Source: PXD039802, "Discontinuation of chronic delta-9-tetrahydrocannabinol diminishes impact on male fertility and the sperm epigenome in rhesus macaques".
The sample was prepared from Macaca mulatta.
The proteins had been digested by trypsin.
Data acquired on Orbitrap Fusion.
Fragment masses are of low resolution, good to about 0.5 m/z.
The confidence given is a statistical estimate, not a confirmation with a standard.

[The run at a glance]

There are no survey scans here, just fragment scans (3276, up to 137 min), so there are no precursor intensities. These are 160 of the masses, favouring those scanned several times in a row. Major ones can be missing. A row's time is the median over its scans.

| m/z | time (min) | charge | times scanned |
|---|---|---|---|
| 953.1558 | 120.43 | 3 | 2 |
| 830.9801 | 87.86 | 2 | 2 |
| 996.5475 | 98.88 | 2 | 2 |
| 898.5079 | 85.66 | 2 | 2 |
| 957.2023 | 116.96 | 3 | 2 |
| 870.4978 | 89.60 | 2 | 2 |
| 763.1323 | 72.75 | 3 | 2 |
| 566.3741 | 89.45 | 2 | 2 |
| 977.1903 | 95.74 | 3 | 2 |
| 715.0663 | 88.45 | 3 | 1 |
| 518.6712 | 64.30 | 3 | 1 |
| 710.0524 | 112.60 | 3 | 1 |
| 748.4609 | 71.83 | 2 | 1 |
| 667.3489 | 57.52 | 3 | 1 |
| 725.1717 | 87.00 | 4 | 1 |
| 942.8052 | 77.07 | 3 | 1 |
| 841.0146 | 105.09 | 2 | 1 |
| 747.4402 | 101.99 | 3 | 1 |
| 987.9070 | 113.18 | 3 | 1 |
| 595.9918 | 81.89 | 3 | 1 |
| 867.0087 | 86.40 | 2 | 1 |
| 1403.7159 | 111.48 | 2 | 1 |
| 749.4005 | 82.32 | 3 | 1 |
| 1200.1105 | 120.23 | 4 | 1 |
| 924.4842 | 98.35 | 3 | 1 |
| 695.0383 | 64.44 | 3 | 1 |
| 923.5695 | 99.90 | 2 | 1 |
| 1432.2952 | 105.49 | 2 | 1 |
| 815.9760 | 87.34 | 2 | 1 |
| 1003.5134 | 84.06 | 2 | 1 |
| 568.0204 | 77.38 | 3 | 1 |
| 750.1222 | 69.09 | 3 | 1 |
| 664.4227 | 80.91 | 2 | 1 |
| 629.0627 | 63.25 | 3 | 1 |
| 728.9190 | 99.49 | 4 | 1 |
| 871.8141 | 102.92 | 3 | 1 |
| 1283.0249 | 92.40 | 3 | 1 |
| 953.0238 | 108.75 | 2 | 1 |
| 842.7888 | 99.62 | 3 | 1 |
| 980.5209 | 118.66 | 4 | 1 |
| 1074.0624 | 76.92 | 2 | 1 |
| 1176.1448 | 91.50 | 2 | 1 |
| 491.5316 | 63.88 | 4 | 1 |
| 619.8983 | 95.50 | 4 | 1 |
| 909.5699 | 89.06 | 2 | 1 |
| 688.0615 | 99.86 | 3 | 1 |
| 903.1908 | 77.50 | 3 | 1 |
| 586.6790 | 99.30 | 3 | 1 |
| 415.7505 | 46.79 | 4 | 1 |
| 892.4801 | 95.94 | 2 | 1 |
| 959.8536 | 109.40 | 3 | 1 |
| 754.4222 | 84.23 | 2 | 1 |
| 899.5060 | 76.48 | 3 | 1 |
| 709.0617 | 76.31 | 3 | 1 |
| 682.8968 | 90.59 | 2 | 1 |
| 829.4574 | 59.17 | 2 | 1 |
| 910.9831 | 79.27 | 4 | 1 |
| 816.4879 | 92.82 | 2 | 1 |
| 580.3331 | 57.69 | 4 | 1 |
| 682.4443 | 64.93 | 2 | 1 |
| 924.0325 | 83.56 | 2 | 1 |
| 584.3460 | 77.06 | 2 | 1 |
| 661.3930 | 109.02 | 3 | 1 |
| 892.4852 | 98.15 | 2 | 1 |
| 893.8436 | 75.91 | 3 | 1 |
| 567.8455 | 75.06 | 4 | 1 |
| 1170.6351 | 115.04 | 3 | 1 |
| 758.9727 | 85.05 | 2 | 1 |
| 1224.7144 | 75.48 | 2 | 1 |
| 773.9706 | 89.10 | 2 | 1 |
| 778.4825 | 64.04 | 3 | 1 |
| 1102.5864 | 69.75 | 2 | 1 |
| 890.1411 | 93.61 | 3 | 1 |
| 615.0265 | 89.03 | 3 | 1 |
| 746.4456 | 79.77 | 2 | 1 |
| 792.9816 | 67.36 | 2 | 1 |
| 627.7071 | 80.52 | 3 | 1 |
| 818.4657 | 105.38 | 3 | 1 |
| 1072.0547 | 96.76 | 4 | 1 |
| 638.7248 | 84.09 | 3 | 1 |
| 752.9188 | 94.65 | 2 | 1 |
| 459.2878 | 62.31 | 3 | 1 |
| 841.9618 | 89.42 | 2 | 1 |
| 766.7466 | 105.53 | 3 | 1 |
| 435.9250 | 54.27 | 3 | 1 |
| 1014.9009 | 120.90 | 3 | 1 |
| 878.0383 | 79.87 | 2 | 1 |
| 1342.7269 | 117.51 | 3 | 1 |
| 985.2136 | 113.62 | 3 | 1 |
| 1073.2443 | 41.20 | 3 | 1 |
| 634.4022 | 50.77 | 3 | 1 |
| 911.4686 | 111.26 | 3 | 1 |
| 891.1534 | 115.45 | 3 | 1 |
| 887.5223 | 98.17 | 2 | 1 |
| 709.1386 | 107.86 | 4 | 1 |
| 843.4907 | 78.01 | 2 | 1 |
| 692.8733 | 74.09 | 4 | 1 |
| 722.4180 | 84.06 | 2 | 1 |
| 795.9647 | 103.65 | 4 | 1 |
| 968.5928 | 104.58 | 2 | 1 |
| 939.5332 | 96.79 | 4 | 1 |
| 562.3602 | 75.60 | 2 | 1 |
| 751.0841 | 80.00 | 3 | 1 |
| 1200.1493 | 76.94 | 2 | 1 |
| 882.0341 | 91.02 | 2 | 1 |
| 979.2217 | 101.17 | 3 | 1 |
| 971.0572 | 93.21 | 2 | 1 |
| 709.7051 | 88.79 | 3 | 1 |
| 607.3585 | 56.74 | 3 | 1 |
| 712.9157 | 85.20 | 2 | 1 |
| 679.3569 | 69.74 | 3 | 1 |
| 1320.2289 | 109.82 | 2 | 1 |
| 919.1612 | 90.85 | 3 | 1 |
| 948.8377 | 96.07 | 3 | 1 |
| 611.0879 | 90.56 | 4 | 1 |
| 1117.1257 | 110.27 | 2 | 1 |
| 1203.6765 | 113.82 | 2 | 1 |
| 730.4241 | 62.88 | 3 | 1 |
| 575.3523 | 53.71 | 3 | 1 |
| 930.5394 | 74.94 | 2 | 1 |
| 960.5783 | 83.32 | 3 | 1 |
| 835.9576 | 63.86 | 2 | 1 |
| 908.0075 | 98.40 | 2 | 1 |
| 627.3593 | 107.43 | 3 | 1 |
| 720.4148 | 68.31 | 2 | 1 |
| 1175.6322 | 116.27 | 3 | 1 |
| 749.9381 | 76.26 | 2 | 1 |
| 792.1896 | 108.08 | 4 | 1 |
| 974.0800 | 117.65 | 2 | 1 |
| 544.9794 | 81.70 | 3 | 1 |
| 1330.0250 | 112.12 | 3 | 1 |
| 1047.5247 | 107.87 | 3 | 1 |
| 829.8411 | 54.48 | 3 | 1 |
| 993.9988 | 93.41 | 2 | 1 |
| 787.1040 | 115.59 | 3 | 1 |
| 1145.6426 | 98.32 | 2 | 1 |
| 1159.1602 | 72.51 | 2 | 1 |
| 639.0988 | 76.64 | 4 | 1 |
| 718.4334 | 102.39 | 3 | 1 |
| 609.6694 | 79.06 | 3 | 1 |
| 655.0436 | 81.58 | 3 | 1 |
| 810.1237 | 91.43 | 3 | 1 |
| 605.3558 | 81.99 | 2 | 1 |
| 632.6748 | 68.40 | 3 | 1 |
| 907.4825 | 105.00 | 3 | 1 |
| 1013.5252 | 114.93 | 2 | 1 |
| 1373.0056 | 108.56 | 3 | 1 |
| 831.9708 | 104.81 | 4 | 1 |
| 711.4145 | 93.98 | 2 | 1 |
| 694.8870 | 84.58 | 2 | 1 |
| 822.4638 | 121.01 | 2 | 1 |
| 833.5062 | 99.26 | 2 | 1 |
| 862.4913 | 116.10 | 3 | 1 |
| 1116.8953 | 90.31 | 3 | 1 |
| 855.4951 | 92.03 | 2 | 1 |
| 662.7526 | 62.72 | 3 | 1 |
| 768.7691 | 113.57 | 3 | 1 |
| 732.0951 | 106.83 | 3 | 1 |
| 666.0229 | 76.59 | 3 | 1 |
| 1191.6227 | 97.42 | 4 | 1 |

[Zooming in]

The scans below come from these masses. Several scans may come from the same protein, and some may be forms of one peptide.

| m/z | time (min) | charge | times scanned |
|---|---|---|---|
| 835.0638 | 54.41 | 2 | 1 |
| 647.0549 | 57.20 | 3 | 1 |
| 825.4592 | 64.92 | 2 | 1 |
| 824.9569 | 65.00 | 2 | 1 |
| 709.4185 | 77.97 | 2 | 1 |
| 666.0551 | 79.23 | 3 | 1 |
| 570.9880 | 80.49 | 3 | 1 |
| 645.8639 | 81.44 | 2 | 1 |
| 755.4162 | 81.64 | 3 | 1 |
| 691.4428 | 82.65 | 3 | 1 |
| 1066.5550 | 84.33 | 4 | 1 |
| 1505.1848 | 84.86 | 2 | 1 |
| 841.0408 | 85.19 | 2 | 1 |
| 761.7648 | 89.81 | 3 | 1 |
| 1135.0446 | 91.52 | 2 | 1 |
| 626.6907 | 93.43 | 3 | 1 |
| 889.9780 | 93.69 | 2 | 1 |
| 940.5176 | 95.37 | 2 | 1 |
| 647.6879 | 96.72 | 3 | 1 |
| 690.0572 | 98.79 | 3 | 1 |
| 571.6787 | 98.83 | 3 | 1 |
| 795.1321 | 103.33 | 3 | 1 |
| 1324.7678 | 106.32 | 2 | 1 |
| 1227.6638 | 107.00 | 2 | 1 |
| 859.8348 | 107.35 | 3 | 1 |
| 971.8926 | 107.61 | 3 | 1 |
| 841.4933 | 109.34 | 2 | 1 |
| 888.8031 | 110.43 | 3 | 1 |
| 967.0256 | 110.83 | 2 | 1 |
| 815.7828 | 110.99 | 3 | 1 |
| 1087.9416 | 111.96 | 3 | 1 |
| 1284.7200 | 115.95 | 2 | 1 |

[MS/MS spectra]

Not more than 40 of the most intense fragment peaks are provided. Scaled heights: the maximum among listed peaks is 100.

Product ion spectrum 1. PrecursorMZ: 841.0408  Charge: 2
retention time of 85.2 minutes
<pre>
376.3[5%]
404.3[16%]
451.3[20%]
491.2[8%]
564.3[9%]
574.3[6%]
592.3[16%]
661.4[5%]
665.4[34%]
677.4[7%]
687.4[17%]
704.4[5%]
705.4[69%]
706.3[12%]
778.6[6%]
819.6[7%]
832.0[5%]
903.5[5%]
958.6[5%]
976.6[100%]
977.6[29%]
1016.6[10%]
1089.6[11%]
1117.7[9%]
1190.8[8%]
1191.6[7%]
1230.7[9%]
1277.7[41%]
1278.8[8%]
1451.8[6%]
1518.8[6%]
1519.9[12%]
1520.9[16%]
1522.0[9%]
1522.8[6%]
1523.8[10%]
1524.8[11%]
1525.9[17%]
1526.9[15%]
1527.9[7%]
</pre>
Peak identities:
376.3 a1
404.3 b1
451.3 y1
491.2 b2
564.3 y2 or a3
574.3 b3-H2O
592.3 b3
665.4 y3
677.4 a4
687.4 b4-H2O
705.4 b4
706.3 b4 isotope
778.6 y4
832.0 precursor-H2O++
903.5 b6
958.6 y6-H2O
976.6 y6
977.6 y6 isotope
1016.6 b7
1089.6 y7
1117.7 b8
1190.8 y8
1191.6 y8 isotope
1230.7 b9
1277.7 y9
1278.8 y9 isotope
Putative peptide: (+304.21)-VSTLPTITLK(+304.21)
Reliability: confident
Not ruled out: none

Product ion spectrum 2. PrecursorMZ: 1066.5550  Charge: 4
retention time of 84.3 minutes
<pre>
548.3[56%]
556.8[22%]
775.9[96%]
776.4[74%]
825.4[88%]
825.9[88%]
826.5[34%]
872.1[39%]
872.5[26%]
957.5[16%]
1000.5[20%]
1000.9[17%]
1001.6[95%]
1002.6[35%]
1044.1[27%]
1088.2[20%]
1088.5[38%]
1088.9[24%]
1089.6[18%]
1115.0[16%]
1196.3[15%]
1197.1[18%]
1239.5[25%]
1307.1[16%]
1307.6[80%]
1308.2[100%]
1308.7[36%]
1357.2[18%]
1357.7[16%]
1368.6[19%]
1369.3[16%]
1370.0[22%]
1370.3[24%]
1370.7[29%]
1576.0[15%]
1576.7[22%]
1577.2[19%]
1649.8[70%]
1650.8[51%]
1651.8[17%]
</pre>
Peak identities:
548.3 y2
556.8 b4++
775.9 b7++
776.4 y4
825.4 b8++
872.1 y18+++
957.5 y11++
1000.5 y12++
1001.6 y6
1002.6 y6 isotope
1044.1 y13++
1088.2 b20+++
1115.0 y15++
1196.3 b23+++
1239.5 b24+++
1307.1 b17++
1357.2 y19++
1576.7 y22++
1649.8 b8
Putative peptide: (+304.21)-K(+304.21)LFDYC(+57.02)DVPQC(+57.02)AASSFDC(+57.02)GK(+304.21)PQVEPK(+304.21)
Reliability: confident
Not ruled out: none

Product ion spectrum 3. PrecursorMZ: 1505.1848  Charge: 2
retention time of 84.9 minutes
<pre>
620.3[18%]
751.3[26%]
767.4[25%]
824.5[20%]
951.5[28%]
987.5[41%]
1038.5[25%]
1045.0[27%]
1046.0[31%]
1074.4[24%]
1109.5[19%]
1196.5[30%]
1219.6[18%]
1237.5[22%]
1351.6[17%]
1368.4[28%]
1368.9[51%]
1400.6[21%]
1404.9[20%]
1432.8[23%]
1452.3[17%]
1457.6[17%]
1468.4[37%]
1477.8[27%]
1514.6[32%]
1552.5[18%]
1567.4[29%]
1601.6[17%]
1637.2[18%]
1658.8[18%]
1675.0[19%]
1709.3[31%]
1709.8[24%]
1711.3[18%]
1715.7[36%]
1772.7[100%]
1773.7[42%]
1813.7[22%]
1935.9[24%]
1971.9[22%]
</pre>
Peak identities:
620.3 b5
751.3 y9
767.4 b6
824.5 b7
951.5 y11
987.5 b8
1038.5 y12
1074.4 b9
1109.5 y13
1196.5 y14
1219.6 b10-H2O
1237.5 b10
1351.6 b12
1400.6 y16
1457.6 y17
1477.8 b14-H2O
1514.6 y18
1552.5 b15
1601.6 y19
1658.8 y20
1715.7 y21
1772.7 y22
1773.7 y22 isotope
1813.7 b18
1935.9 y23
1971.9 b20
Putative peptide: (+304.21)-GGGGSFGYSYGGGSGGGFSASSLGGGFGGGSR
Reliability: confident
Not ruled out: none

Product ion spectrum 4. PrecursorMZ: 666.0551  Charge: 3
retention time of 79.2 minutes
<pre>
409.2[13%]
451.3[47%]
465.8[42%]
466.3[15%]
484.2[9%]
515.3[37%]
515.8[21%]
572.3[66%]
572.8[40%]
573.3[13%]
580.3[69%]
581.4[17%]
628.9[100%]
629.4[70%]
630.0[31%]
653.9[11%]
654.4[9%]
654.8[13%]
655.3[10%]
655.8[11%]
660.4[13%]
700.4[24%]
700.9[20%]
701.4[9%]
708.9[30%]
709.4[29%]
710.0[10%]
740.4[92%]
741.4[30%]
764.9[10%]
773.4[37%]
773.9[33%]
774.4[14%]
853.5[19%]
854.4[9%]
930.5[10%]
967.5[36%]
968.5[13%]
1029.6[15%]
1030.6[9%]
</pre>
Peak identities: -
Putative peptide: no confident match

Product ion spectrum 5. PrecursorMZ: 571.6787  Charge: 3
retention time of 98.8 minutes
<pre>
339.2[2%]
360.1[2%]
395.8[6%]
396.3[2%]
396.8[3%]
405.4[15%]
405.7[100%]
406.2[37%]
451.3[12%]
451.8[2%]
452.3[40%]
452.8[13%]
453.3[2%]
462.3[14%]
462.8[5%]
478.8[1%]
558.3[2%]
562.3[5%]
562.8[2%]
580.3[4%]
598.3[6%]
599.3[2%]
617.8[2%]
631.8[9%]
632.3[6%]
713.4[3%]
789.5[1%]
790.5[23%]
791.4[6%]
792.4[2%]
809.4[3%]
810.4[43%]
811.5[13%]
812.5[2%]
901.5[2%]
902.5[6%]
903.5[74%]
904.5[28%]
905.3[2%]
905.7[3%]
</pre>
Peak identities:
395.8 b4++
405.7 y4++
451.3 y1
452.3 b5++
462.3 y5++
562.3 b2-H2O
598.3 y2
599.3 y2 isotope
631.8 b8++ or y8-H2O++
713.4 y3
790.5 b4
791.4 b4 isotope
810.4 y4
811.5 y4 isotope
903.5 b5
904.5 b5 isotope
Putative peptide: (+304.21)-QFPILPDFK(+304.21)
Reliability: confident
Not ruled out: none

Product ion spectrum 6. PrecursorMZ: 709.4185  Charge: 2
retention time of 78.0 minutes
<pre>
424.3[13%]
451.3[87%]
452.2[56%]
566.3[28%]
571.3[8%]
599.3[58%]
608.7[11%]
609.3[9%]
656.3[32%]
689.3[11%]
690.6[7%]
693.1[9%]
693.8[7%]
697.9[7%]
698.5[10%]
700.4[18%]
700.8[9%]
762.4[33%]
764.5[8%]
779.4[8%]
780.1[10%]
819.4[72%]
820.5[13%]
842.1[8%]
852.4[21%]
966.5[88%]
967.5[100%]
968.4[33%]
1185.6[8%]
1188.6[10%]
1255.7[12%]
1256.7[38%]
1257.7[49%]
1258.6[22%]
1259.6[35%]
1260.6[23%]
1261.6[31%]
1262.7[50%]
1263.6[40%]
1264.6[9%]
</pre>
Peak identities:
424.3 a1
451.3 y1
566.3 y2
571.3 a2
599.3 b2
656.3 b3
700.4 precursor-H2O++
762.4 y4
819.4 y5
820.5 y5 isotope
852.4 b5
966.5 y6
967.5 b6
968.4 b6 isotope
Putative peptide: (+304.21)-FFGPVDK(+304.21)
Reliability: confident
Not ruled out: none

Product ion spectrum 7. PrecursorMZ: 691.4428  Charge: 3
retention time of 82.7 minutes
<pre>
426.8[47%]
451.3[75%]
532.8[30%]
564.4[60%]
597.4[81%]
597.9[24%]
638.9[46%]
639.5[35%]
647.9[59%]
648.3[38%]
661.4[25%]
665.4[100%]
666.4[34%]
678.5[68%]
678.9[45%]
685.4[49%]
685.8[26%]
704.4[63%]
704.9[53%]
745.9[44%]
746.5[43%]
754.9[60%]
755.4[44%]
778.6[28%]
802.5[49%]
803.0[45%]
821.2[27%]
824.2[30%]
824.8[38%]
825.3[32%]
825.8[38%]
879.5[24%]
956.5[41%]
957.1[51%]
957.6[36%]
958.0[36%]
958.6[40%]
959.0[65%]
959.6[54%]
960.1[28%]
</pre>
Peak identities:
426.8 b2++
451.3 y1
532.8 b4++
564.4 y2
597.4 b5++
647.9 b6++
665.4 y3
666.4 y3 isotope
685.8 precursor-H2O+++
704.4 b7++
754.9 b8++
778.6 y4
879.5 y5
Putative peptide: (+304.21)-K(+304.21)DVLETLTIK(+304.21)
Reliability: confident
Not ruled out: none

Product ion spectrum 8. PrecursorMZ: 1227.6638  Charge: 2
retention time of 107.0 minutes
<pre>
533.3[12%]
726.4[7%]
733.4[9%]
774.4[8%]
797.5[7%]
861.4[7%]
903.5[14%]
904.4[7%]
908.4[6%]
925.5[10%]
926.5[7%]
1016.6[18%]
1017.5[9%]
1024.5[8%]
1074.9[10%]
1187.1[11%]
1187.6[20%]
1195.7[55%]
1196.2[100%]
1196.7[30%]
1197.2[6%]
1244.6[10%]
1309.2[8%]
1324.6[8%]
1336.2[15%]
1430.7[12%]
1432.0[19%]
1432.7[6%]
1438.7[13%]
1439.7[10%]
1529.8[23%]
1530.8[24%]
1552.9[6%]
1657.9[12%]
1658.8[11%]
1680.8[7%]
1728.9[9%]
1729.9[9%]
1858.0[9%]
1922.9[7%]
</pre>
Peak identities:
533.3 b2
726.4 y3
774.4 b4
797.5 y4
903.5 b5
904.4 b5 isotope
908.4 y5-NH3
925.5 y5
1016.6 b6
1017.5 b6 isotope
1024.5 y6
1244.6 b8
1324.6 y8
1430.7 b9
1438.7 y9
1439.7 y9 isotope
1529.8 b10
1530.8 b10 isotope
1657.9 b11
1658.8 b11 isotope
1680.8 y11
1728.9 b12
1729.9 b12 isotope
Putative peptide: (+304.21)-LDLQEINNWVQAQM(+15.99)K(+304.21)
Reliability: confident
Not ruled out: none

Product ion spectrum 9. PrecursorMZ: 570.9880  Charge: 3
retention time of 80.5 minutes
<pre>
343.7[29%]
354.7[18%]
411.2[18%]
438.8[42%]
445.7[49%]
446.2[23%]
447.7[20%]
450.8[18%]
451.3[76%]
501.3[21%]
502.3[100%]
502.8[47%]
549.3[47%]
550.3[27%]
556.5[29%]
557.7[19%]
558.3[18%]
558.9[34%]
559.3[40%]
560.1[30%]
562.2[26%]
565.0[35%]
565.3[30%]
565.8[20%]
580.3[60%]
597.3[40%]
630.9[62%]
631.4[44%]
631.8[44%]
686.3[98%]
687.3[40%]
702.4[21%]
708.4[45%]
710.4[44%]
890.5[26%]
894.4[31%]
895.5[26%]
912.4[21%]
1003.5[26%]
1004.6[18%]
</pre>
Peak identities:
343.7 y5++
447.7 b5-H2O++
450.8 y7++
501.3 y8++
549.3 y4
557.7 y9++
565.0 precursor-H2O+++
597.3 b2
686.3 y5
687.3 y5 isotope
710.4 b3
912.4 b5
Putative peptide: (+304.21)-YEITTIHNLFR
Reliability: confident
Not ruled out: none

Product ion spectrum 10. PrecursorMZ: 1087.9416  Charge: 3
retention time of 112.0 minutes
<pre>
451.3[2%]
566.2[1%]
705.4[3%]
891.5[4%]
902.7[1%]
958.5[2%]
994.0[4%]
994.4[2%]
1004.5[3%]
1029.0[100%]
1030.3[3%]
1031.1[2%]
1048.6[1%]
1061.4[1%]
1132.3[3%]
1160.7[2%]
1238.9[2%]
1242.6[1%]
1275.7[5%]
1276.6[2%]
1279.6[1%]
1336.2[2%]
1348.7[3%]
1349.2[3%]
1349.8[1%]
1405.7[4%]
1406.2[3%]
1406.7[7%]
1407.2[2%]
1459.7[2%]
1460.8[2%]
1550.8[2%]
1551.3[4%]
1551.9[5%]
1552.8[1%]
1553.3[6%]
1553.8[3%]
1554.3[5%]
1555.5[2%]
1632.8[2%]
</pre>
Peak identities:
451.3 y1
705.4 b4
891.5 b5
958.5 y11++
994.0 y12++
1004.5 b6
1160.7 b8
1242.6 y5
1275.7 b9
1276.6 b9 isotope
1348.7 b19++
1405.7 y6
1406.7 b20++
1459.7 b11
1460.8 b11 isotope
1632.8 y8
Putative peptide: (+304.21)-GTELWLGVDALGLNIYEK(+304.21)DDK(+304.21)
Reliability: confident
Not ruled out: none

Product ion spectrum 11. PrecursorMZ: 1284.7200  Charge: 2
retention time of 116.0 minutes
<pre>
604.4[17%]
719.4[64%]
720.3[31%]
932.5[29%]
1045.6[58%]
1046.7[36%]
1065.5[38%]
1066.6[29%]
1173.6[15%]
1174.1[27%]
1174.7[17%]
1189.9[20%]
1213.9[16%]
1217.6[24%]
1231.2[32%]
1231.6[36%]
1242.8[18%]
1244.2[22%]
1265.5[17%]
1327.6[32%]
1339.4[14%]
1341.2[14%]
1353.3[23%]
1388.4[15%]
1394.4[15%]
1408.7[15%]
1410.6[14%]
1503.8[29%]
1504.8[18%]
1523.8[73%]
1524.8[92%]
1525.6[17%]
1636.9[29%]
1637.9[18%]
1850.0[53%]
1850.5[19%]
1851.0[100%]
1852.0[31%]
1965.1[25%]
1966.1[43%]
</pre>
Peak identities:
604.4 b3
719.4 b4
720.3 b4 isotope
932.5 b6
1045.6 b7
1046.7 b7 isotope
1065.5 y6
1066.6 y6 isotope
1327.6 y8
1408.7 y9-H2O
1503.8 b11
1504.8 b11 isotope
1523.8 y10
1636.9 y11
1637.9 y11 isotope
1850.0 y13
1965.1 y14
Putative peptide: (+304.21)-ISVN(+0.98)NVLPVFDNLMQQK(+304.21)
Reliability: fairly confident
Not ruled out: none

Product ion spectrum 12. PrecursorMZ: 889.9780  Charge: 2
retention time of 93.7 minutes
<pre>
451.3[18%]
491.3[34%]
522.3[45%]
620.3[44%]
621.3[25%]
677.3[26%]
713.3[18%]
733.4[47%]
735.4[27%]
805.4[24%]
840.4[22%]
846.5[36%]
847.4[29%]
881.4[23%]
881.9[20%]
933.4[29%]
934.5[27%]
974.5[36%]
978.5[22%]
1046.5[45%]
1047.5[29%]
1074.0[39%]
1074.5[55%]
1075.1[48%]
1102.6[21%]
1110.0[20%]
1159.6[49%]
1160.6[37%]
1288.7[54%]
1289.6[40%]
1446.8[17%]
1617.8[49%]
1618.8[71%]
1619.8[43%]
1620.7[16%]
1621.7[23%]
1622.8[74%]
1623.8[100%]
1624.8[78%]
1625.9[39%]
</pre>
Peak identities:
491.3 b1
620.3 b2
677.3 y6
733.4 b3
805.4 y7
846.5 b4
881.9 precursor-NH3++
933.4 y8
974.5 b5
1046.5 y9
1047.5 y9 isotope
1102.6 b6
1159.6 y10
1160.6 y10 isotope
1288.7 y11
1289.6 y11 isotope
1446.8 b9
Putative peptide: (+304.21)-WELLQQMNVGTR
Reliability: confident
Not ruled out: none

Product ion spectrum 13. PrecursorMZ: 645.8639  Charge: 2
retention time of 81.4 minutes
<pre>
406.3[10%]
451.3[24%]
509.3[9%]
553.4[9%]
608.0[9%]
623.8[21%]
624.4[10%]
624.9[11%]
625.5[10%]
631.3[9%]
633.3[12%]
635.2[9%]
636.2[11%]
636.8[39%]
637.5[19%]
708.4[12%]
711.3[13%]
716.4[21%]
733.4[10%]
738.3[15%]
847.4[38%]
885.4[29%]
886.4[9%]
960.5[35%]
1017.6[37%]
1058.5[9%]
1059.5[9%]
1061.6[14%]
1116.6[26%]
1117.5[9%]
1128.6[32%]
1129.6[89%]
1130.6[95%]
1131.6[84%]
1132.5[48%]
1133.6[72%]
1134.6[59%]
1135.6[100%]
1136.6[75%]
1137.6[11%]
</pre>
Peak identities:
406.3 b1
553.4 b2
636.8 precursor-H2O++
716.4 b3
738.3 y6
847.4 b4
885.4 y7
886.4 y7 isotope
960.5 b5
1017.6 b6
1116.6 b7
1117.5 b7 isotope
Putative peptide: (+304.21)-TFYMLGVR
Reliability: confident
Not ruled out: none

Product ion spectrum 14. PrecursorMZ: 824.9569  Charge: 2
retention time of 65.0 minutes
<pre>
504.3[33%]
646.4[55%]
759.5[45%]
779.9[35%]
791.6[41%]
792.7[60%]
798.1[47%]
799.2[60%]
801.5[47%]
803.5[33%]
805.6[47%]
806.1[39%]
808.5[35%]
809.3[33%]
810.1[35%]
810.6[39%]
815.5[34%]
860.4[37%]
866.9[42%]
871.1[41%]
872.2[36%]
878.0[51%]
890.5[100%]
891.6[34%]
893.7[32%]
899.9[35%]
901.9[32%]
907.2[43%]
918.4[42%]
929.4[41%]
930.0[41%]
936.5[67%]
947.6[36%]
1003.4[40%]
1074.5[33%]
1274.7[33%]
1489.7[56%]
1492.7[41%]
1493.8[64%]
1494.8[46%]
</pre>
Peak identities:
504.3 b2
646.4 b4
759.5 b5
803.5 y7
890.5 y8
891.6 y8 isotope
1003.4 y9
1074.5 y10
Putative peptide: (+304.21)-AQAALSVNIC(+57.02)AAR
Reliability: tentative
Not ruled out: none

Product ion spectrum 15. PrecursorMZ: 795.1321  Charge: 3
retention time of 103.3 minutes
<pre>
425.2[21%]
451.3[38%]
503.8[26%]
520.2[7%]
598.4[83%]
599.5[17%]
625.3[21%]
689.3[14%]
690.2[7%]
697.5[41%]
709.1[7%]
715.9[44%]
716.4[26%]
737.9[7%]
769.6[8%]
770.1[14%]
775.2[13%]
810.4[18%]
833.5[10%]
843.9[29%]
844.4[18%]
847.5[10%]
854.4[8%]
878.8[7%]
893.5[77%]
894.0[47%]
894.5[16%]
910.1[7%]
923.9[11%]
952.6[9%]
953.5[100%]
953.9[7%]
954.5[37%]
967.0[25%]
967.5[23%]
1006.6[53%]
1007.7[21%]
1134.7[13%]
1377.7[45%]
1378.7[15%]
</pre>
Peak identities:
451.3 y1
503.8 y6++
598.4 y2
599.5 y2 isotope
625.3 b9++
689.3 b10++
697.5 y3
715.9 y10++
737.9 b11++
810.4 y4
843.9 b13++
854.4 b5
893.5 b14++
953.5 b6
967.0 b15++
1006.6 y6
1007.7 y6 isotope
1134.7 y7
1377.7 b10
1378.7 b10 isotope
Putative peptide: (+304.21)-SVFSEVPQAQPVLVFK(+304.21)
Reliability: confident
Not ruled out: none

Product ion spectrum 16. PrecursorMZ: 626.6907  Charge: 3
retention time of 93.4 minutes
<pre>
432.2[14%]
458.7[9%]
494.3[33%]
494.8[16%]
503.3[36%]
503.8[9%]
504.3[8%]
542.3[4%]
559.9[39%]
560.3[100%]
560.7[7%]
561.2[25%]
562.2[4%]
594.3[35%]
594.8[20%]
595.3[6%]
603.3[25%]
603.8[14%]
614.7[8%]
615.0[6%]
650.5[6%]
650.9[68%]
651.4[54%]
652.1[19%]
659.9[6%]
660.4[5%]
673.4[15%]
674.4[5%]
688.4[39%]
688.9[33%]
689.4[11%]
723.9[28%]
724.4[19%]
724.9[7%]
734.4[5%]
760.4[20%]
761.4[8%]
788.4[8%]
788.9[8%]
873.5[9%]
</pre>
Peak identities:
432.2 y3
494.3 b8-H2O++
503.3 y4
503.8 b8++
542.3 y5-H2O
559.9 b9++
560.3 y5
594.3 b10-H2O++
603.3 b10++
650.9 b11-H2O++
659.9 b11++
673.4 y6
674.4 y6 isotope
688.4 b12++
723.9 b13++
734.4 b5
760.4 y7
761.4 y7 isotope
788.4 b14++
873.5 y8
Putative peptide: (+304.21)-SVATALSALSLGAEQR
Reliability: confident
Not ruled out: none

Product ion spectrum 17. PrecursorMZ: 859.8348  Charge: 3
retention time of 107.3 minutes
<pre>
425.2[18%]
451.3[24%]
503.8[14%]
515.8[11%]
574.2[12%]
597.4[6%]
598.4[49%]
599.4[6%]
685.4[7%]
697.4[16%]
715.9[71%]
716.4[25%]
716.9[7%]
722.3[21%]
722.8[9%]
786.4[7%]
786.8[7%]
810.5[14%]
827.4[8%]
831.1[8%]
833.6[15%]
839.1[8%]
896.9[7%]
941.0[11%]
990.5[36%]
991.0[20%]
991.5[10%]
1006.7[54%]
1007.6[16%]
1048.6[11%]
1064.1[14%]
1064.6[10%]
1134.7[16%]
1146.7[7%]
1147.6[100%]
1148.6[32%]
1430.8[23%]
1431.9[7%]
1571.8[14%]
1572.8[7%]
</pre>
Relative to scan 15, this peptide measures about 194.11 Da heavier. Shared peaks include that scan's y1, y2, y3, y4, y6, y6++, y7 and y10++. Moved by the same mass, divided by the ion's charge: scan 15's b5 to 1048.6 (b7 here), b6 to 1147.6 (b8 here), b9++ to 722.3 (b11++ here), b10 to 1571.8 (b12 here), b10++ to 786.8 (b12++ here).
Peak identities:
451.3 y1
503.8 y6++
598.4 y2
599.4 y2 isotope
685.4 b4
697.4 y3
715.9 y10++
722.3 b11++
786.8 b12++
810.5 y4
941.0 b15++
990.5 b16++
1006.7 y6
1007.6 y6 isotope
1048.6 b7
1064.1 b17++
1134.7 y7
1147.6 b8
1148.6 b8 isotope
1430.8 y10
1431.9 y10 isotope
1571.8 b12
1572.8 b12 isotope
Putative peptide: (+304.21)-PPSVFSEVPQAQPVLVFK(+304.21)
Reliability: confident
Not ruled out: none

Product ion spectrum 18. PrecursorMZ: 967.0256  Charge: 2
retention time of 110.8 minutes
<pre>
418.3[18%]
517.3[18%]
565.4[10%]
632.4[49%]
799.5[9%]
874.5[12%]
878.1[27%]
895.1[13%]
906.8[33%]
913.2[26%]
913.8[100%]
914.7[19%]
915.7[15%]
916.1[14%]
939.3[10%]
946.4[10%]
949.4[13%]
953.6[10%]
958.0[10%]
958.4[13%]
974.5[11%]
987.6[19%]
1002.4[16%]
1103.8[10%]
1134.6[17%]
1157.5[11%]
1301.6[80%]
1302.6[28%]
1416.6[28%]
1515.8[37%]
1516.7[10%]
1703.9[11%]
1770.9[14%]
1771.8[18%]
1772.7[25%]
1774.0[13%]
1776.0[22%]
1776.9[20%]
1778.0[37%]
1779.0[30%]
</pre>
Peak identities:
418.3 b1
517.3 b2
565.4 y4
632.4 b3
799.5 y6
874.5 b5
946.4 y7
958.0 precursor-H2O++
987.6 b6
1134.6 b7
1301.6 y10
1302.6 y10 isotope
1416.6 y11
1515.8 y12
1516.7 y12 isotope
Putative peptide: (+304.21)-LVDQNIFSFYLNR
Reliability: confident
Not ruled out: none

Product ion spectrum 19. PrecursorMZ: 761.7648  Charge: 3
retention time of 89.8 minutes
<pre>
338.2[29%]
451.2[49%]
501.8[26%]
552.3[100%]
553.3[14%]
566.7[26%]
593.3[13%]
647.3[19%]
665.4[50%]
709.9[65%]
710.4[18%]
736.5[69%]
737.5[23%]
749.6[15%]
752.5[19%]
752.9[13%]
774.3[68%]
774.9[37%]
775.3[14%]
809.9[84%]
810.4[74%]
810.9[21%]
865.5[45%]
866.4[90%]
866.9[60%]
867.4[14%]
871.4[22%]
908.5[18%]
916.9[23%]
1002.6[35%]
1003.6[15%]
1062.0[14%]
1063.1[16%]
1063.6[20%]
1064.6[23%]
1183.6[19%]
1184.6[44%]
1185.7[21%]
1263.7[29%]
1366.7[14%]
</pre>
Peak identities:
451.2 y1
501.8 y6++
552.3 y2
553.3 y2 isotope
593.3 y8-NH3++ or y8-H2O++
647.3 b3
665.4 y3
709.9 b10++
736.5 y4
774.3 b11++
809.9 b12++
810.4 b4
865.5 y5
866.4 b13++
908.5 b14-NH3++ or b14-H2O++
916.9 b14++
1002.6 y6
1003.6 y6 isotope
1063.6 b7-H2O
1263.7 b9-H2O
Putative peptide: (+304.21)-NLDYVATSIHEAITK(+304.21)
Reliability: confident
Not ruled out: none

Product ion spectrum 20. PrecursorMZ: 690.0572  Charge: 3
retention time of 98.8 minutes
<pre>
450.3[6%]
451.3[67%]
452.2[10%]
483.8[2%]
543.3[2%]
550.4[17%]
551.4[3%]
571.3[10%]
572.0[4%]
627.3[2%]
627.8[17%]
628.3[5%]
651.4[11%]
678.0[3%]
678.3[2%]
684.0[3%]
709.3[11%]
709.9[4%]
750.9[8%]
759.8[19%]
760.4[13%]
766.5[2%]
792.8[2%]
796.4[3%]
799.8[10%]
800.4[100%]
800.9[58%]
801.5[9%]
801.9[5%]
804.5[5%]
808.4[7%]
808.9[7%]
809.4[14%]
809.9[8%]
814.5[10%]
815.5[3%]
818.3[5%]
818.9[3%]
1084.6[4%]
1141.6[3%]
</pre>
Peak identities:
451.3 y1
452.2 y1 isotope
483.8 y6-H2O++
550.4 y2
551.4 y2 isotope
571.3 b7++
627.8 b8++
651.4 y3
709.3 b9++
750.9 b10-H2O++
759.8 b10++
796.4 y4-H2O
800.4 b11-H2O++
809.4 b11++
814.5 y4
815.5 y4 isotope
1084.6 b6
1141.6 b7
Putative peptide: (+304.21)-SYETWIGIYTVK(+304.21)
Reliability: confident
Not ruled out: none

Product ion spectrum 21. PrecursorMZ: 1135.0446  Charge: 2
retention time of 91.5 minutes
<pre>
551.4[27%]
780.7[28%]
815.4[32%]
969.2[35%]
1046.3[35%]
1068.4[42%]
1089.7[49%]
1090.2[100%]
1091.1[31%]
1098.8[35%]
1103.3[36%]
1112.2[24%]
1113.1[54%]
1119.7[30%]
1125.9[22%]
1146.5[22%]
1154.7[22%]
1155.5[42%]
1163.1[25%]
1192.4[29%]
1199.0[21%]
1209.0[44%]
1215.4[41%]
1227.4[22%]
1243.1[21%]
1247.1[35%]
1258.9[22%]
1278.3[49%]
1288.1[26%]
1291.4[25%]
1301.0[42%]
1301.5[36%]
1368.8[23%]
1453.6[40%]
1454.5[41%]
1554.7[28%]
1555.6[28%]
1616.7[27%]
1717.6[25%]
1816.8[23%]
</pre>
Peak identities:
551.4 b2
815.4 b4
1154.7 y9
1453.6 y12
1454.5 y12 isotope
1554.7 y13
1555.6 y13 isotope
1717.6 y14
1816.8 y15
Putative peptide: (+304.21)-FVYTPAMESVC(+57.02)GYFHR isolated at M+1
Reliability: leaning
Not ruled out: none

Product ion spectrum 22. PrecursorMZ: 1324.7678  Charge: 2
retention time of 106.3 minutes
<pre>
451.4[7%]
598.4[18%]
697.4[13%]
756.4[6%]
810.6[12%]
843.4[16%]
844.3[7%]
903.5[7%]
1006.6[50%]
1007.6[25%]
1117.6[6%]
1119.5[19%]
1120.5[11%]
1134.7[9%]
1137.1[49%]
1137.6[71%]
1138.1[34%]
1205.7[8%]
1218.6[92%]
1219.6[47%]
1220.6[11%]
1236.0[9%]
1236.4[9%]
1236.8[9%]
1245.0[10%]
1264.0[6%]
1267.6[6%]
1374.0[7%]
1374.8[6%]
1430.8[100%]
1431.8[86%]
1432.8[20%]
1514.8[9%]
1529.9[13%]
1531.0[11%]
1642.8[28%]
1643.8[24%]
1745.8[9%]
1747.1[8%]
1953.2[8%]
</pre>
Against scan 17, this peptide measures about 71.04 Da heavier. Recurring here: that scan's y1, y2, y3, y4, y6, y7 and y10. Moved by the same mass: that scan's b4 to 756.4 (b5 here), b7 to 1119.5 (b8 here), b8 to 1218.6 (b9 here), b12 to 1642.8 (b13 here).
Peak identities:
451.4 y1
598.4 y2
697.4 y3
756.4 b5
810.6 y4
903.5 b6
1006.6 y6
1007.6 y6 isotope
1117.6 y7-NH3
1119.5 b8
1120.5 b8 isotope
1134.7 y7
1137.6 y18++
1205.7 y8
1218.6 b9
1219.6 b9 isotope
1430.8 y10
1431.8 y10 isotope
1514.8 b12
1529.9 y11
1531.0 y11 isotope
1642.8 b13
1643.8 b13 isotope
1745.8 y13
Putative peptide: (+304.21)-APPSVFSEVPQAQPVLVFK(+304.21)
Reliability: confident
Not ruled out: none

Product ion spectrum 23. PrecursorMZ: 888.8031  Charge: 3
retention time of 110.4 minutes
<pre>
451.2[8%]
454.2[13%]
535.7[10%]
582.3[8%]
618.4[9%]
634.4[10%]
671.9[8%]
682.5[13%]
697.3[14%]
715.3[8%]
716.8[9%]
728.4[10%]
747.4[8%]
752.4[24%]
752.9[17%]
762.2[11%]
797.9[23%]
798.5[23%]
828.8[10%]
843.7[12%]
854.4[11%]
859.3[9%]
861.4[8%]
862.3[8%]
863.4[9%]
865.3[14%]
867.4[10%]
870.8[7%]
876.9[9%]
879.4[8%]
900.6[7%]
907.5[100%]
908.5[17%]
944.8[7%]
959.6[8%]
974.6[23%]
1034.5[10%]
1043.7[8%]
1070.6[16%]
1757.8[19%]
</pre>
Peak identities:
451.2 y1
454.2 y5++
535.7 y6++
582.3 y2
618.4 b8++
634.4 b3
682.5 b9++
697.3 y3
715.3 y9++
747.4 b4
762.2 b10++
797.9 b11++
861.4 b5
879.4 b12++
907.5 y5
908.5 y5 isotope
959.6 y13++
974.6 b6
1070.6 y6 or b7-H2O
1757.8 b12
Putative peptide: (+304.21)-DTILNINFQC(+57.02)AYPLDMK(+304.21)
Reliability: confident
Not ruled out: none

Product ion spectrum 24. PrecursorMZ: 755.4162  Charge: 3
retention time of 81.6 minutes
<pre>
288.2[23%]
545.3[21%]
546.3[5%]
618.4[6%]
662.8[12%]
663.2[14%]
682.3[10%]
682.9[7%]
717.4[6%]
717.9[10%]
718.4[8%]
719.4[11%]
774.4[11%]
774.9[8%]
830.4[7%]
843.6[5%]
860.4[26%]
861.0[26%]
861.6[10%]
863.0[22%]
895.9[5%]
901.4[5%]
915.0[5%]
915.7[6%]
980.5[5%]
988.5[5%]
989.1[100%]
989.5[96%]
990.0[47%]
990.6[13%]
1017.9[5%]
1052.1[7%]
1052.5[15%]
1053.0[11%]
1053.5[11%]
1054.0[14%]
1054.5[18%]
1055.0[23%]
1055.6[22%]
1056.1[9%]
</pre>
Peak identities:
288.2 y2
545.3 y5
546.3 y5 isotope
618.4 b5++
682.3 b6++
717.4 y7
717.9 b7++
774.4 b8++
830.4 y8
861.0 b10++
895.9 b11++
901.4 y9
915.0 y14++
989.1 b13++
Putative peptide: (+304.21)-MYK(+304.21)GFQALGDAADIR
Reliability: confident
Not ruled out: none

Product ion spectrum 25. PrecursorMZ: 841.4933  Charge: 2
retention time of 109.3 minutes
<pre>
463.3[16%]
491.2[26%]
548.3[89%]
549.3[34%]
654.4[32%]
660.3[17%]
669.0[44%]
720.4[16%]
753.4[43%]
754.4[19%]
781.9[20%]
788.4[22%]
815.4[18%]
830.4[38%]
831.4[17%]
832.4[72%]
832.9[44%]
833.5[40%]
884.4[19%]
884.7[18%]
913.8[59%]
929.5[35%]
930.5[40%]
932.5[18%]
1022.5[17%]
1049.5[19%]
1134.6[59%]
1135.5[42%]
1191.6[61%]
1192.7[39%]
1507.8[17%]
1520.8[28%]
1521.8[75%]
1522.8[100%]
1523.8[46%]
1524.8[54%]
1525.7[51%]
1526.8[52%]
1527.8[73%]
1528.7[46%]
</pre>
Peak identities:
548.3 y4
549.3 y4 isotope
720.4 b4
815.4 b5-H2O
832.4 precursor-H2O++
932.5 b6
1049.5 y9
1134.6 b8
1135.5 b8 isotope
1507.8 b11
Putative peptide: (+304.21)-NTLSLVSDFIIR
Reliability: confident
Not ruled out: none

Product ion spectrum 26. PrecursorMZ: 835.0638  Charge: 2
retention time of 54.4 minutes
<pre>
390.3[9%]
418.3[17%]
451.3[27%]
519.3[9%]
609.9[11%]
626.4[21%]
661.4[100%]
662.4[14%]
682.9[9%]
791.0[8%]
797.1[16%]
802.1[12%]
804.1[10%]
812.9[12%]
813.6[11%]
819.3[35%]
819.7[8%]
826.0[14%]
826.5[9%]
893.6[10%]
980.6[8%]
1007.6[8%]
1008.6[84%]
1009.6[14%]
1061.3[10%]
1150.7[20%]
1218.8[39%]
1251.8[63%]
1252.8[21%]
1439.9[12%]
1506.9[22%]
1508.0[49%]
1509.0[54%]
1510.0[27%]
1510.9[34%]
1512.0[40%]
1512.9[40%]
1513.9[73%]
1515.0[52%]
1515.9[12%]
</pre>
Peak identities:
390.3 a1
418.3 b1
451.3 y1
519.3 b2
609.9 b6++
626.4 y6++
661.4 y3
662.4 y3 isotope
826.0 precursor-H2O++
980.6 a4
1008.6 b4
1009.6 b4 isotope
1150.7 y5
1218.8 b6
1251.8 y6
1252.8 y6 isotope
Putative peptide: (+304.21)-ITGK(+304.21)PIK(+304.21)
Reliability: fairly confident
Not ruled out: none

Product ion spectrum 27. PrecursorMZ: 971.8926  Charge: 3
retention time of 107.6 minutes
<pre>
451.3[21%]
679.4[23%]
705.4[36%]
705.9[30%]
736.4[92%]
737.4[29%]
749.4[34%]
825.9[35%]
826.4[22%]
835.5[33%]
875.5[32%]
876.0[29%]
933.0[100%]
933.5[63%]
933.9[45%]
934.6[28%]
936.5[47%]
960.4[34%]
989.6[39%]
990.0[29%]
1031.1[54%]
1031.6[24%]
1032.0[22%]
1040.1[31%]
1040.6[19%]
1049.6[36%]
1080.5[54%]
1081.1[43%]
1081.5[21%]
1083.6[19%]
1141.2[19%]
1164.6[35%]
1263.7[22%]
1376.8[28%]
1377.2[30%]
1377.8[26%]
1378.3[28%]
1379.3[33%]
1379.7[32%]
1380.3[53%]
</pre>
Peak identities:
451.3 y1
679.4 y3
705.4 b7++
736.4 y4
737.4 y4 isotope
749.4 b4
825.9 b9++
835.5 y5
875.5 b10++
933.0 b11++
936.5 y6
989.6 b12++
1031.1 b13-H2O++
1040.1 b13++
1049.6 y7
1164.6 y8
1263.7 y9
1376.8 y10
Putative peptide: (+304.21)-TIDDLK(+304.21)DQIVDLTVGNNK(+304.21)
Reliability: confident
Not ruled out: none

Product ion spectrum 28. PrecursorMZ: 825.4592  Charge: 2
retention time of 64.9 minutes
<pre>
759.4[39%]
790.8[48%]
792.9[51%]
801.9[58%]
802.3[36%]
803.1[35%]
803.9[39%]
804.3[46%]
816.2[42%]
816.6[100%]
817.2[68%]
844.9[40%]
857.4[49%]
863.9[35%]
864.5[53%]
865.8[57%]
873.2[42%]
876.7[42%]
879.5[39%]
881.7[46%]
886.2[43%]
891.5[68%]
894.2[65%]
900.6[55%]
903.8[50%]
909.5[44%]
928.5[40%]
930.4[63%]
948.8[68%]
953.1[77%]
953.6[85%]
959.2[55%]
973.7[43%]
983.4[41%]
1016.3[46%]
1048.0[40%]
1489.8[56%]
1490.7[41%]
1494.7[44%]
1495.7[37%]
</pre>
Peak identities:
759.4 b5
816.2 precursor-H2O++
Putative peptide: (+304.21)-AQAALSVNIC(+57.02)AAR isolated at M+1
Reliability: doubtful
Not ruled out: none

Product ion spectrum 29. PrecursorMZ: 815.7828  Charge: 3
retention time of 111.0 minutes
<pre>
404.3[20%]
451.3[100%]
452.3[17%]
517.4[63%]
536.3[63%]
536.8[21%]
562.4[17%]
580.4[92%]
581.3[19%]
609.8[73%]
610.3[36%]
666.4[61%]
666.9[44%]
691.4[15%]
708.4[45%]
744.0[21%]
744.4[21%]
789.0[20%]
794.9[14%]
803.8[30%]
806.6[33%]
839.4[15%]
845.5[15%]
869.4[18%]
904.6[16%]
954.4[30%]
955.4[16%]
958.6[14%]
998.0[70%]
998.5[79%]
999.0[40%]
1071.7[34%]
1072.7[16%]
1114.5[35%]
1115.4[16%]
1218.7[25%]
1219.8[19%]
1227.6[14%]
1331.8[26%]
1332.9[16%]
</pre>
Peak identities:
404.3 b1
451.3 y1
452.3 y1 isotope
517.4 b2
536.3 b8++
562.4 y2-H2O
580.4 y2
581.3 y2 isotope
609.8 b9++
666.4 b10++
691.4 y3-NH3
708.4 y3
744.4 y9++
794.9 b12-H2O++
803.8 b12++
839.4 y4
845.5 b6
869.4 b13++
954.4 y5
955.4 y5 isotope
958.6 b7
998.5 b15++
1071.7 b8
1072.7 b8 isotope
1114.5 y6
1115.4 y6 isotope
1218.7 b9
1219.8 b9 isotope
1227.6 y7
1331.8 b10
1332.9 b10 isotope
Putative peptide: (+304.21)-VLPGSSILFLC(+57.02)DMQEK(+304.21)
Reliability: confident
Not ruled out: none

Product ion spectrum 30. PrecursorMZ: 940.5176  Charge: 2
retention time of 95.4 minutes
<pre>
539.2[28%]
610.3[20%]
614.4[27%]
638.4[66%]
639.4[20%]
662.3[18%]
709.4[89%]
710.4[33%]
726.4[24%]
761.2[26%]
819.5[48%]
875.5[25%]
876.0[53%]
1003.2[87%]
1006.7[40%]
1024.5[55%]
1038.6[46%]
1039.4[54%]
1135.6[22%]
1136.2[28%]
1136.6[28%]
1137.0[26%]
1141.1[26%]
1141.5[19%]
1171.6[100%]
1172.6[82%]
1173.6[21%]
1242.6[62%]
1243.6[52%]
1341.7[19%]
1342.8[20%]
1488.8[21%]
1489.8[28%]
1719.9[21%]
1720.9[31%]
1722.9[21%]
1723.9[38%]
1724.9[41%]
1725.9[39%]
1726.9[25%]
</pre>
Peak identities:
539.2 b2
610.3 a3
638.4 b3
639.4 b3 isotope
662.3 y12-H2O++
709.4 b4
710.4 b4 isotope
1171.6 y10
1172.6 y10 isotope
1242.6 y11
1243.6 y11 isotope
1341.7 y12
1342.8 y12 isotope
1488.8 y13
1489.8 b11-NH3
Putative peptide: (+304.21)-SFVAPWNSLSLAQR
Reliability: leaning
Not ruled out: none

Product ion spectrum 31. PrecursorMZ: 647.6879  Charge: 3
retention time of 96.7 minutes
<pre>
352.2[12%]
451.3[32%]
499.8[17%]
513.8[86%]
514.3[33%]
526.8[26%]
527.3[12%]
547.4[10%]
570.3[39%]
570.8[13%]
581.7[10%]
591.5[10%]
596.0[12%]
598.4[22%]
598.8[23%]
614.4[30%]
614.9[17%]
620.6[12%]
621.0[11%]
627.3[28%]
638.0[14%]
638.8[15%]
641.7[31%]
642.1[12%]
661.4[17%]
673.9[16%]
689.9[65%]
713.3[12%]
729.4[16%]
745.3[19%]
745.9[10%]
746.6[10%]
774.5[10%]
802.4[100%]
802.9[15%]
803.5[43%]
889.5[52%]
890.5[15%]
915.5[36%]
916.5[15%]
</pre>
Peak identities:
451.3 y3
513.8 b6++
526.8 y8++
547.4 b2
570.3 b7++
598.4 y4
598.8 b8++
641.7 precursor-H2O+++
661.4 b3
745.3 y5
745.9 b10++
774.5 b4
802.4 y6
889.5 b5
890.5 b5 isotope
915.5 y7
916.5 y7 isotope
Putative peptide: (+304.21)-IENIDHLGFFIYR
Reliability: confident
Not ruled out: none

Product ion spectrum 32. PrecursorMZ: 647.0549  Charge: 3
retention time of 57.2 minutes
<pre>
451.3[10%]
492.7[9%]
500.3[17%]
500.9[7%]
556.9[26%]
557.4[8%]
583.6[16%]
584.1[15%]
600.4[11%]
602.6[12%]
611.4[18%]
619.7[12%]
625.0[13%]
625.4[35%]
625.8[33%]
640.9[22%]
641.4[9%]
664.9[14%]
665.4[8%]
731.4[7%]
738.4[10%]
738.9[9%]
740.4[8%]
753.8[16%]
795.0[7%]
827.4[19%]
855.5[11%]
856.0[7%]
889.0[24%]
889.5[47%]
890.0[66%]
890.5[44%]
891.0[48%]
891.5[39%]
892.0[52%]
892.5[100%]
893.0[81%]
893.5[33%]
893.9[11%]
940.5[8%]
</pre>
Peak identities:
451.3 y1
500.3 b3++
556.9 b4++
600.4 b5++
611.4 y2
641.4 precursor-H2O+++
664.9 b6++
740.4 y3
827.4 y4
940.5 y5
Putative peptide: (+304.21)-K(+304.21)VYLSEC(+57.02)K(+304.21)
Reliability: fairly confident
Not ruled out: none

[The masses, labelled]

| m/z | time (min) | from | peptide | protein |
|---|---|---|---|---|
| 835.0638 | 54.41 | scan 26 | (+304.21)-ITGK(+304.21)PIK(+304.21) | SERPINF1 |
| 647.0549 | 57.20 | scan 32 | (+304.21)-K(+304.21)VYLSEC(+57.02)K(+304.21) | PLG |
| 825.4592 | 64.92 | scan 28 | (+304.21)-AQAALSVNIC(+57.02)AAR isolated at M+1 (only a guess) | CCT6B, if the peptide is right |
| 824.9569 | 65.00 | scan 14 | (+304.21)-AQAALSVNIC(+57.02)AAR (uncertain) | CCT6B, if the peptide is right |
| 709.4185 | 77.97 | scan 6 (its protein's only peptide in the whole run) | (+304.21)-FFGPVDK(+304.21) | VSIR (rests on one peptide) |
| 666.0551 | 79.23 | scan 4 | unknown | - |
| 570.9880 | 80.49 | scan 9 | (+304.21)-YEITTIHNLFR | SERPIND1 |
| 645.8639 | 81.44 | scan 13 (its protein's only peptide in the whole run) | (+304.21)-TFYMLGVR | Dipeptidase (A0A8J8XBJ6) (rests on one peptide) |
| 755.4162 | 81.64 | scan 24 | (+304.21)-MYK(+304.21)GFQALGDAADIR | TIMP1 |
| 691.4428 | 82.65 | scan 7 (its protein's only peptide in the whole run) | (+304.21)-K(+304.21)DVLETLTIK(+304.21) | CD9 (rests on one peptide) |
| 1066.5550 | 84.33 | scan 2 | (+304.21)-K(+304.21)LFDYC(+57.02)DVPQC(+57.02)AASSFDC(+57.02)GK(+304.21)PQVEPK(+304.21) | PLG |
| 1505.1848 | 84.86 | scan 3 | (+304.21)-GGGGSFGYSYGGGSGGGFSASSLGGGFGGGSR | KRT9 of Homo sapiens (or a close relative), a contaminant |
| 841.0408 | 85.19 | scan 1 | (+304.21)-VSTLPTITLK(+304.21) | IFITM10 |
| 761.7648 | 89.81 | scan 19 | (+304.21)-NLDYVATSIHEAITK(+304.21) | GOT1 |
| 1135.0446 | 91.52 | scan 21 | (+304.21)-FVYTPAMESVC(+57.02)GYFHR isolated at M+1 (uncertain) | TIMP1, if the peptide is right |
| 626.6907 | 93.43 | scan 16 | (+304.21)-SVATALSALSLGAEQR | SERPINF1 |
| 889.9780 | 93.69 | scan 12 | (+304.21)-WELLQQMNVGTR | KRT2 of Homo sapiens (or a close relative), a contaminant |
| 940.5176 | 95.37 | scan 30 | (+304.21)-SFVAPWNSLSLAQR (uncertain) | TIMP1, if the peptide is right |
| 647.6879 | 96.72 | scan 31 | (+304.21)-IENIDHLGFFIYR | ITM2B |
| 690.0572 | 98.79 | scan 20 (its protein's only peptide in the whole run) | (+304.21)-SYETWIGIYTVK(+304.21) | EPDR1 (rests on one peptide) |
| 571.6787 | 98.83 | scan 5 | (+304.21)-QFPILPDFK(+304.21) | SERPIND1 |
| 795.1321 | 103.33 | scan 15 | (+304.21)-SVFSEVPQAQPVLVFK(+304.21) | GOT1 |
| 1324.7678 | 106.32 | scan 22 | (+304.21)-APPSVFSEVPQAQPVLVFK(+304.21) | GOT1 |
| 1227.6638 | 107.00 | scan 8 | (+304.21)-LDLQEINNWVQAQM(+15.99)K(+304.21) | SERPINF1 |
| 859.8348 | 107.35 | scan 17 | (+304.21)-PPSVFSEVPQAQPVLVFK(+304.21) | GOT1 |
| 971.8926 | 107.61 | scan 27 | (+304.21)-TIDDLK(+304.21)DQIVDLTVGNNK(+304.21) | KRT9 of Homo sapiens (or a close relative), a contaminant |
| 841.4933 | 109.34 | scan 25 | (+304.21)-NTLSLVSDFIIR | Pancreatic zymogen granule membrane protein GP-2 (G7NPY1) |
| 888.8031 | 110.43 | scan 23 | (+304.21)-DTILNINFQC(+57.02)AYPLDMK(+304.21) | Pancreatic zymogen granule membrane protein GP-2 (G7NPY1) |
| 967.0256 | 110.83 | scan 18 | (+304.21)-LVDQNIFSFYLNR | IFITM10 |
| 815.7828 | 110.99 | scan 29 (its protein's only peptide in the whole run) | (+304.21)-VLPGSSILFLC(+57.02)DMQEK(+304.21) | Isochorismatase-like domain-containing protein (G7NNU3) (rests on one peptide) |
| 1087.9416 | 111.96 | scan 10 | (+304.21)-GTELWLGVDALGLNIYEK(+304.21)DDK(+304.21) | EZR |
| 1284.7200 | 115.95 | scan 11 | (+304.21)-ISVN(+0.98)NVLPVFDNLMQQK(+304.21) | IFITM10 |

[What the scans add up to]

- Scans 1, 11 and 18: 3 peptides of Cathepsin D (IFITM10, A0A5F7ZK31). These scans cover residues 206-235 and 332-341 of its 583 residues.
- Scans 2 and 32: 2 peptides of Plasminogen (PLG, P12545). These scans cover residues 97-104 and 550-575 of its 810 residues.
- Scans 3 and 27: 2 peptides of Keratin, type I cytoskeletal 9 (KRT9, P35527, Homo sapiens), a common contaminant. These scans cover residues 64-95 and 207-224 of its 623 residues.
- Scans 5 and 9: 2 peptides of Heparin cofactor 2 (SERPIND1, F6XIG8). These scans cover residues 193-203 and 229-237 of its 499 residues.
- Scans 8, 16 and 26: 3 peptides of Serpin family F member 1 (SERPINF1, F6ZGR2). These scans cover residues 84-99, 175-189 and 346-352 of its 418 residues.
- Scans 15, 17, 19 and 22: 4 peptides of Aspartate aminotransferase (GOT1, H9EVG6). These scans cover residues 2-20 and 397-411 of its 413 residues.
- Scans 23 and 25: 2 peptides of Pancreatic zymogen granule membrane protein GP-2 (EGK_12564, G7NPY1). These scans cover residues 299-327 of its 537 residues.